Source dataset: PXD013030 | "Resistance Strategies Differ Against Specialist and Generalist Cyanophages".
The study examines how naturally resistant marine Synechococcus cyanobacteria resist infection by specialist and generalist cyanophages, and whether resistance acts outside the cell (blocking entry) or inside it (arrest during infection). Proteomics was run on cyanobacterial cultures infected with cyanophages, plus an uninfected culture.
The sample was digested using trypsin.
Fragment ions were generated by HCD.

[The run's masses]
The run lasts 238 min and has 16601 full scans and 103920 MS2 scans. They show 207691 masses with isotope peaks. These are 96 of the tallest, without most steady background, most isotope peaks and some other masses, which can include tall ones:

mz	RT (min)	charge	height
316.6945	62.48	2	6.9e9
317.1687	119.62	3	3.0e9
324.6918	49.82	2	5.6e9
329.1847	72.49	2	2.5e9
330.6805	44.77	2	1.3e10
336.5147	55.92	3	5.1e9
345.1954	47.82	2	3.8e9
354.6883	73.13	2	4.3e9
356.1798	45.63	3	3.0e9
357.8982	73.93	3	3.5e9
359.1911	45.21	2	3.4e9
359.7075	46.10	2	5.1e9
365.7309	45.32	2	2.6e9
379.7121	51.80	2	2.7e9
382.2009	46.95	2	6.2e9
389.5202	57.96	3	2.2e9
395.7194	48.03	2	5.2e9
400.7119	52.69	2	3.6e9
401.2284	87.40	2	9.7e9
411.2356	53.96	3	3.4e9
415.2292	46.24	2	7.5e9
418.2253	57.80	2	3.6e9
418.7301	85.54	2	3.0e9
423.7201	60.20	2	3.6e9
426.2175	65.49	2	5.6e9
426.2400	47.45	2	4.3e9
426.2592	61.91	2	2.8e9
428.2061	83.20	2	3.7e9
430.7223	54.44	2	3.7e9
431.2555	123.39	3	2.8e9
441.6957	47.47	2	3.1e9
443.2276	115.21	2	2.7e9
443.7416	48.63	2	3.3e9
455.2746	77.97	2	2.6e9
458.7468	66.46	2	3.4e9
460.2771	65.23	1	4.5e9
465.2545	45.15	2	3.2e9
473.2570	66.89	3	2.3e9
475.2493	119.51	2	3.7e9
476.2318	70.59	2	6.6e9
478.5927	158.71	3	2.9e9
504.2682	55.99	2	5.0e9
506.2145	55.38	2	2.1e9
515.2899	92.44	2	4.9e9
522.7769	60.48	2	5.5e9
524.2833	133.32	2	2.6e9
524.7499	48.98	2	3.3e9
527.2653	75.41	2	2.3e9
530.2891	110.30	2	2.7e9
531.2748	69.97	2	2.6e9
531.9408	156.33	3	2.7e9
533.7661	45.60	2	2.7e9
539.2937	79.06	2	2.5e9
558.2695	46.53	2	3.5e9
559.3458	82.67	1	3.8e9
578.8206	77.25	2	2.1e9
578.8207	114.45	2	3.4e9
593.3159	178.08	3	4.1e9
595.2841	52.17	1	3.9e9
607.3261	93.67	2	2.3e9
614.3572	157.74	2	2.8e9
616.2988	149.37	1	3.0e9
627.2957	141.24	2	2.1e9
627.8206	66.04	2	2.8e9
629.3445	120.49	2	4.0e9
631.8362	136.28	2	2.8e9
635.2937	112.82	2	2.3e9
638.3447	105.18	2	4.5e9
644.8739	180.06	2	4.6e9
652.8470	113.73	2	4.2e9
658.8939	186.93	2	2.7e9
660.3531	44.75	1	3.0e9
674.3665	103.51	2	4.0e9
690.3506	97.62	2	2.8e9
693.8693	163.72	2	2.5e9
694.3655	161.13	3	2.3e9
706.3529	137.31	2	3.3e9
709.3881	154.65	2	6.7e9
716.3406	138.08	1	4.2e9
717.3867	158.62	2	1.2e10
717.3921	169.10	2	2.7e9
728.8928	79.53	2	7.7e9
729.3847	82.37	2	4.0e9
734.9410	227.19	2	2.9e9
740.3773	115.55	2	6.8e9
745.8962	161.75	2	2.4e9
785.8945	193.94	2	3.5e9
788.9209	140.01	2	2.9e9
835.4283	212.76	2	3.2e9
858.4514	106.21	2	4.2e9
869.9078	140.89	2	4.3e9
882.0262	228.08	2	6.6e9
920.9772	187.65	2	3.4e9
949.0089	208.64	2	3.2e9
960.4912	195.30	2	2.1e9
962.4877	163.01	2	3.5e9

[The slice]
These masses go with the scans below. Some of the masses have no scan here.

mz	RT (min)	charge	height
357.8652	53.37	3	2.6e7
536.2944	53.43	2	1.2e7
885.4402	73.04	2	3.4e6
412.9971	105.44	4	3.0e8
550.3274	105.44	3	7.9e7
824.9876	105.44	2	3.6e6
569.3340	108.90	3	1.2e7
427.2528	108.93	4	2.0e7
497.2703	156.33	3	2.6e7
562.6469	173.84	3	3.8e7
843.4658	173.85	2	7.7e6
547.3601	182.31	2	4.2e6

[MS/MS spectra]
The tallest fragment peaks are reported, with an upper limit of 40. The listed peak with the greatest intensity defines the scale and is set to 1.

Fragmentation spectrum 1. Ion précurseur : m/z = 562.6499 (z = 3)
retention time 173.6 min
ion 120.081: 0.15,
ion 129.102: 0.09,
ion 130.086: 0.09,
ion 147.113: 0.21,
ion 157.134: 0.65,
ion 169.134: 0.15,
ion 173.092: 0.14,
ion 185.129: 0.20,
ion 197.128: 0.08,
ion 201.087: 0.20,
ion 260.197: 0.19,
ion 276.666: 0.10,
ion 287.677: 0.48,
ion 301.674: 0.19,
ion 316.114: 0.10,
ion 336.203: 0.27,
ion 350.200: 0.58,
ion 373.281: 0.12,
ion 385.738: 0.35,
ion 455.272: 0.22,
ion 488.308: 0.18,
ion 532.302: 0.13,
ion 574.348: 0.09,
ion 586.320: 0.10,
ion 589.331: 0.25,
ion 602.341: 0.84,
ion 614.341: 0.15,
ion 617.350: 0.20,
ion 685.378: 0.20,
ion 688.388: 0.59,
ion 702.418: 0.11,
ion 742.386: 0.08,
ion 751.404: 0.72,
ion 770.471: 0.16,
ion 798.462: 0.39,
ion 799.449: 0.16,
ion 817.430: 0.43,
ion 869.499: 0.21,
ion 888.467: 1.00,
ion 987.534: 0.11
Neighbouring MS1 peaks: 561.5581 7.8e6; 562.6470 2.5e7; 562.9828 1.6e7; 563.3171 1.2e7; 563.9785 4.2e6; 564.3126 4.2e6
Sequence: AINRFPVAEAEDLLK
Match confidence: good, 90%
Fragment matches: 120.081 (Imm-F), 129.102 (y1-18), 130.086 (y1-17), 147.113 (y1), 157.134 (a2), 169.134 (PV-28 internal), 173.092 (AE-28 internal), 185.129 (b2), 197.128 (PV internal), 201.087 (AE internal), 260.197 (y2), 301.674 (b5^2), 316.114 (AED internal), 350.200 (b6^2), 373.281 (y3), 455.272 (b4), 488.308 (y4), 574.348 (a5), 602.341 (b5), 617.350 (y5), 685.378 (y12-18^2), 688.388 (y6), 751.404 (y13^2), 770.471 (a7), 798.462 (b7), 817.430 (y7), 869.499 (b8), 888.467 (y8), 987.534 (y9)

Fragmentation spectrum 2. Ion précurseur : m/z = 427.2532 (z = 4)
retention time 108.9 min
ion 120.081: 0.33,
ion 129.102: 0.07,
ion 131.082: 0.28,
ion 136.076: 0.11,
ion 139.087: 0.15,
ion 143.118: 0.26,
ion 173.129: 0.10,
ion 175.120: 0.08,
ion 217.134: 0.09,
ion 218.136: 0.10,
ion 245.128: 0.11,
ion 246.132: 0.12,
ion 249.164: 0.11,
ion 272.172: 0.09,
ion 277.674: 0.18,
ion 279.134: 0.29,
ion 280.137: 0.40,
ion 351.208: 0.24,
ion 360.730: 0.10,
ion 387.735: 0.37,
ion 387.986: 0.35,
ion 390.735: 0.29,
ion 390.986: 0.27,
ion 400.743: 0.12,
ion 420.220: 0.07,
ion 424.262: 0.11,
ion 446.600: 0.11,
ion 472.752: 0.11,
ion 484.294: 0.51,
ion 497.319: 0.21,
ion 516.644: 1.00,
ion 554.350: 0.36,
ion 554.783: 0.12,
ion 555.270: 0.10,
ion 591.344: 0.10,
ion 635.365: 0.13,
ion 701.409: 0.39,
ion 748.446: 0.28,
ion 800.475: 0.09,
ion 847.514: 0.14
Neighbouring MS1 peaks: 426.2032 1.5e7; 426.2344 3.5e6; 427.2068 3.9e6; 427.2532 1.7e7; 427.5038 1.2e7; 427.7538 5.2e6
Sequence: [Carbamidomethyl]-TPLRPGGGIVFGPKPR
Match confidence: fair, 80%
Fragment matches: 120.081 (Imm-F), 131.082 (a1), 175.120 (y1), 249.164 (y4^2), 272.172 (y2), 277.674 (y5^2), 351.208 (y6^2), 387.735 (y15^4), 387.986 (y15^4 iso1), 400.743 (y7^2), 446.600 (y13^3), 484.294 (y14^3), 497.319 (y4), 516.644 (y15^3), 591.344 (y12^2), 701.409 (y6), 800.475 (y7)

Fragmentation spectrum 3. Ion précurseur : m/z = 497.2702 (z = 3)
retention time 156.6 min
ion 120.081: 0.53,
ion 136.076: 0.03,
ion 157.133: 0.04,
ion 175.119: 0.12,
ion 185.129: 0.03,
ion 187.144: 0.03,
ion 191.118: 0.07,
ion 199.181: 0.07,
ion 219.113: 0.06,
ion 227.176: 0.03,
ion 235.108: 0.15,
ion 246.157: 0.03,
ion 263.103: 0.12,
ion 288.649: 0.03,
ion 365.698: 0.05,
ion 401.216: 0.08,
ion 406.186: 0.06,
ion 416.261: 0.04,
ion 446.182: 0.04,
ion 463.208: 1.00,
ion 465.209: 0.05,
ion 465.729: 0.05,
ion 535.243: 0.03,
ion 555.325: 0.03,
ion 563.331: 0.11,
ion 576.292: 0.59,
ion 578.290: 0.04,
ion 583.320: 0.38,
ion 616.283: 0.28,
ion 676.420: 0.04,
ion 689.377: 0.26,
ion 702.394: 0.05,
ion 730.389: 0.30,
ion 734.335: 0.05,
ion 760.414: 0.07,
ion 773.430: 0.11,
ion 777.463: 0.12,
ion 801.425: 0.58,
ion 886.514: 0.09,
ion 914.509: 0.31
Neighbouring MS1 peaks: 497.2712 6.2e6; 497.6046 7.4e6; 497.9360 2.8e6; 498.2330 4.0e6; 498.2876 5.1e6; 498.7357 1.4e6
Sequence: RLPSEFALLGC[Carbamidomethyl]AR
Match confidence: firm, 99%
Fragment matches: 120.081 (Imm-F), 157.133 (AL-28 internal), 175.119 (y1), 185.129 (AL internal), 191.118 (FA-28 internal), 199.181 (LL-28 internal), 219.113 (FA internal), 227.176 (LL internal), 246.157 (y2), 288.649 (y5^2), 365.698 (b6^2), 401.216 (b7^2), 406.186 (y3), 446.182 (y4-17), 463.208 (y4), 555.325 (a5), 576.292 (y5), 583.320 (b5), 689.377 (y6), 702.394 (a6), 730.389 (b6), 760.414 (y7), 773.430 (a7), 801.425 (b7), 886.514 (a8), 914.509 (b8)

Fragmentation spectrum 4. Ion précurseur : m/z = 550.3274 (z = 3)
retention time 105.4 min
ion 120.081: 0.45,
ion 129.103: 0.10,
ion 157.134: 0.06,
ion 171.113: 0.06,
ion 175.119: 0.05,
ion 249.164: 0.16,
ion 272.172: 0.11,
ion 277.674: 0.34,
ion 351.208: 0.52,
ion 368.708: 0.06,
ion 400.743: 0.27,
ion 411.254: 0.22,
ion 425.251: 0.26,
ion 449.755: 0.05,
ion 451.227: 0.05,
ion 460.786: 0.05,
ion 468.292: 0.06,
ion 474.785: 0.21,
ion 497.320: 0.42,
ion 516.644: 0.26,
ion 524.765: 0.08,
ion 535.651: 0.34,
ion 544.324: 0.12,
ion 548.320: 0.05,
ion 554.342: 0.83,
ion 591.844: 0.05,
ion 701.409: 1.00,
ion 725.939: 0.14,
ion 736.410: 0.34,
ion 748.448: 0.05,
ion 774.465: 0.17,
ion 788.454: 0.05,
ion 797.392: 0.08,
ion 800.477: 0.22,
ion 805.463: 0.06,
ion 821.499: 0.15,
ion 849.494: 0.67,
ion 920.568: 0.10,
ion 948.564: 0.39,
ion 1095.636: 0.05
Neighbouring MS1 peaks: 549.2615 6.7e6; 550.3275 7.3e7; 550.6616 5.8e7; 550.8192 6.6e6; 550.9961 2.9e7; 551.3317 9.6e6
Sequence: TPLRPGGGIVFGPKPR
Match confidence: firm, 99%
Fragment matches: 120.081 (Imm-F), 171.113 (a2), 175.119 (y1), 249.164 (y4^2), 272.172 (y2), 277.674 (y5^2), 351.208 (y6^2), 368.708 (b8^2), 400.743 (y7^2), 425.251 (b9^2), 468.292 (b4), 474.785 (b10^2), 497.320 (y4), 516.644 (y15^3), 544.324 (precursor-18^3), 548.320 (b11^2), 554.342 (y5), 701.409 (y6), 725.939 (y14^2), 736.410 (b8), 774.465 (y15^2), 800.477 (y7), 821.499 (a9), 849.494 (b9), 920.568 (a10), 948.564 (b10), 1095.636 (b11)

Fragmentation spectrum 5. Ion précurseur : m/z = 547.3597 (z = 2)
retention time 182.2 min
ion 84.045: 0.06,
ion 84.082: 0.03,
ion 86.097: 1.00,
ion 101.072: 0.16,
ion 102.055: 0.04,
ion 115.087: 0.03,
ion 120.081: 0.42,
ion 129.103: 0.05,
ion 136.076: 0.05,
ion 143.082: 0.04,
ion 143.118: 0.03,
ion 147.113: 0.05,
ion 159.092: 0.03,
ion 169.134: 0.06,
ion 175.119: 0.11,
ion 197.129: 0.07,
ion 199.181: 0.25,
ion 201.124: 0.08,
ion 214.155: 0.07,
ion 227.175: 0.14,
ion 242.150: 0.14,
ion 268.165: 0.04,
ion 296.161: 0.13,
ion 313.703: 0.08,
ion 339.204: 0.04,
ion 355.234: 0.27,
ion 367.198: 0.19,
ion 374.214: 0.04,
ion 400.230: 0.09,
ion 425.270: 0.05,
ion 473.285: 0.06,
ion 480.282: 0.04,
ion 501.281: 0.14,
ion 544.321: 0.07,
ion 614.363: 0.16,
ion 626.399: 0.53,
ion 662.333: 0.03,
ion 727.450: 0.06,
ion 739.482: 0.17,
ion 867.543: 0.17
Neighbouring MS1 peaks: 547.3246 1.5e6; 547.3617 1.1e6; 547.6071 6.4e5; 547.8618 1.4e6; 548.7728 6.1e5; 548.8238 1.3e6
Sequence: ILQLPLGALR
Match confidence: fair, 70%
Fragment matches: 84.045 (Imm-Q-17), 86.097 (Imm-L/I), 101.072 (Imm-Q), 175.119 (y1), 199.181 (a2), 214.155 (LQ-28 internal), 227.175 (b2), 242.150 (LQ internal), 268.165 (PLG internal), 313.703 (y6^2), 339.204 (QLP internal), 355.234 (b3), 626.399 (y6), 739.482 (y7), 867.543 (y8)

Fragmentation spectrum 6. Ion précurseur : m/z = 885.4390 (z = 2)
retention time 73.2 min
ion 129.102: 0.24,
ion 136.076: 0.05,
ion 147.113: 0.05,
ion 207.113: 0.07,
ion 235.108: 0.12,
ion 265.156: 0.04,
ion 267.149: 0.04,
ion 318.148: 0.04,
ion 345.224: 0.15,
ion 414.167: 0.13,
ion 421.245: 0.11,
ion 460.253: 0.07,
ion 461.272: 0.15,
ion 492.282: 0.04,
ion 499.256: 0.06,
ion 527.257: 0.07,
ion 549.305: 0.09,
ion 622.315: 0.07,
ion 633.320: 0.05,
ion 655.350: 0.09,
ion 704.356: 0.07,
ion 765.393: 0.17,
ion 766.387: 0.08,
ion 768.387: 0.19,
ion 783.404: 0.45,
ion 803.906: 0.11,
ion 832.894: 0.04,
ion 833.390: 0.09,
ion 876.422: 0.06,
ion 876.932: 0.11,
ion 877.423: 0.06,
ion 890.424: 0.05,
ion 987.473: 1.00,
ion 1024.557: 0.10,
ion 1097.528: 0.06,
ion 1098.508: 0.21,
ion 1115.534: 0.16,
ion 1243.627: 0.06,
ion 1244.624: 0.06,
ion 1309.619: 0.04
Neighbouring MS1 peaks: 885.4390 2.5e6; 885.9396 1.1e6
Sequence: unknown

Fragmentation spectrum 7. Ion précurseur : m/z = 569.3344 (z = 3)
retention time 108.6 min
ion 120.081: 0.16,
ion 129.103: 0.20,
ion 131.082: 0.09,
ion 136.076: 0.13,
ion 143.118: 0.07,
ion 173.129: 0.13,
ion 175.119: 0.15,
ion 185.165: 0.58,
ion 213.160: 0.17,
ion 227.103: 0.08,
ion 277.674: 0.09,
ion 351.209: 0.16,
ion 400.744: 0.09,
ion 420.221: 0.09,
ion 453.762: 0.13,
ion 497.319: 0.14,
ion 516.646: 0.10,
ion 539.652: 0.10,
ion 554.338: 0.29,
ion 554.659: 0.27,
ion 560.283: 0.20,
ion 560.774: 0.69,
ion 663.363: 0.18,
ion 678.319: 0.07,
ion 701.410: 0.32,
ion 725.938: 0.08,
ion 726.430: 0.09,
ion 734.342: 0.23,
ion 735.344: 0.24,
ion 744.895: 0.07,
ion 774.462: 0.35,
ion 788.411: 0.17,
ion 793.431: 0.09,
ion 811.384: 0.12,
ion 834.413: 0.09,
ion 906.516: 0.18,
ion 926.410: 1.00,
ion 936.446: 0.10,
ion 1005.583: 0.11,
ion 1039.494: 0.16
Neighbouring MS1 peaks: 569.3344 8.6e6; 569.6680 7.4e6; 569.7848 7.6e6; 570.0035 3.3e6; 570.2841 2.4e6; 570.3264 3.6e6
Relative to scan 4, this peptide measures about 57.02 Da heavier. Recurring here: scan 4's y5, y5^2, y6, y6^2, y7^2, y14^2, y15^2 and y15^3. Moved by the same mass, divided by the ion's charge: that scan's b8 to 793.431, b9 to 906.516, b9^2 to 453.762, b10 to 1005.583.
Sequence: [Carbamidomethyl]-TPLRPGGGIVFGPKPR
Match confidence: fair, 80%
Fragment matches: 120.081 (Imm-F), 131.082 (a1), 175.119 (y1), 277.674 (y5^2), 351.209 (y6^2), 400.744 (y7^2), 453.762 (b9^2), 497.319 (y4), 516.646 (y15^3), 554.338 (y5), 701.410 (y6), 725.938 (y14^2), 774.462 (y15^2), 793.431 (b8), 906.516 (b9), 1005.583 (b10)

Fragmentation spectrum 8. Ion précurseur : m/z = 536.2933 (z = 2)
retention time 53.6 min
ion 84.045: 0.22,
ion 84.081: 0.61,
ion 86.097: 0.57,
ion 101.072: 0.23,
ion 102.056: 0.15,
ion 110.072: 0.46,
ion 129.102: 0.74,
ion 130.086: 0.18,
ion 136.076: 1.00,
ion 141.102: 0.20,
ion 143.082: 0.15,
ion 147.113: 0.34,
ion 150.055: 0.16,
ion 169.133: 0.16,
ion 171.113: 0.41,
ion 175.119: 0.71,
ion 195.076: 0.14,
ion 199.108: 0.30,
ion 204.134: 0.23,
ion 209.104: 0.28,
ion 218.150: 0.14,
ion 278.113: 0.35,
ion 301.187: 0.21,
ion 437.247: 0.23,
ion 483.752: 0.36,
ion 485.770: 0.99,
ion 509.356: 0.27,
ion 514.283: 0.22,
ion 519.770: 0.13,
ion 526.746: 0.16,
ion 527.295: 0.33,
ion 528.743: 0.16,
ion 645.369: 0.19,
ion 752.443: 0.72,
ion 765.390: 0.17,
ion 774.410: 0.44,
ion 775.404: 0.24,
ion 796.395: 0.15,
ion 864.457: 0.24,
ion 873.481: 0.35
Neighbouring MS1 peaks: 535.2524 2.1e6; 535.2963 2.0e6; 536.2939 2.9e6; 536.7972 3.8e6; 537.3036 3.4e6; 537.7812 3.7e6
Sequence: TPVEDNKLR
Match confidence: firm, 99%
Fragment matches: 84.045 (Imm-E-18), 84.081 (Imm-K-17), 86.097 (Imm-L/I), 102.056 (Imm-E), 171.113 (a2), 175.119 (y1), 199.108 (b2), 437.247 (y7^2), 485.770 (y8^2), 645.369 (y5), 774.410 (y6), 873.481 (y7)

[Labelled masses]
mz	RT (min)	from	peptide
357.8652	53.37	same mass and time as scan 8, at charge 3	TPVEDNKLR
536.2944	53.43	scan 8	TPVEDNKLR
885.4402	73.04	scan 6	not assigned
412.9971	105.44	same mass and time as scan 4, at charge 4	TPLRPGGGIVFGPKPR
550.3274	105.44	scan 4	TPLRPGGGIVFGPKPR
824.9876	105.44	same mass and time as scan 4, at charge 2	TPLRPGGGIVFGPKPR
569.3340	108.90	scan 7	[Carbamidomethyl]-TPLRPGGGIVFGPKPR (uncertain)
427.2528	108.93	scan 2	[Carbamidomethyl]-TPLRPGGGIVFGPKPR (uncertain)
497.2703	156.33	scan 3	RLPSEFALLGC[Carbamidomethyl]AR
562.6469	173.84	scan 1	AINRFPVAEAEDLLK
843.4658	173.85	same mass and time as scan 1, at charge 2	AINRFPVAEAEDLLK
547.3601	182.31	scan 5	ILQLPLGALR (uncertain)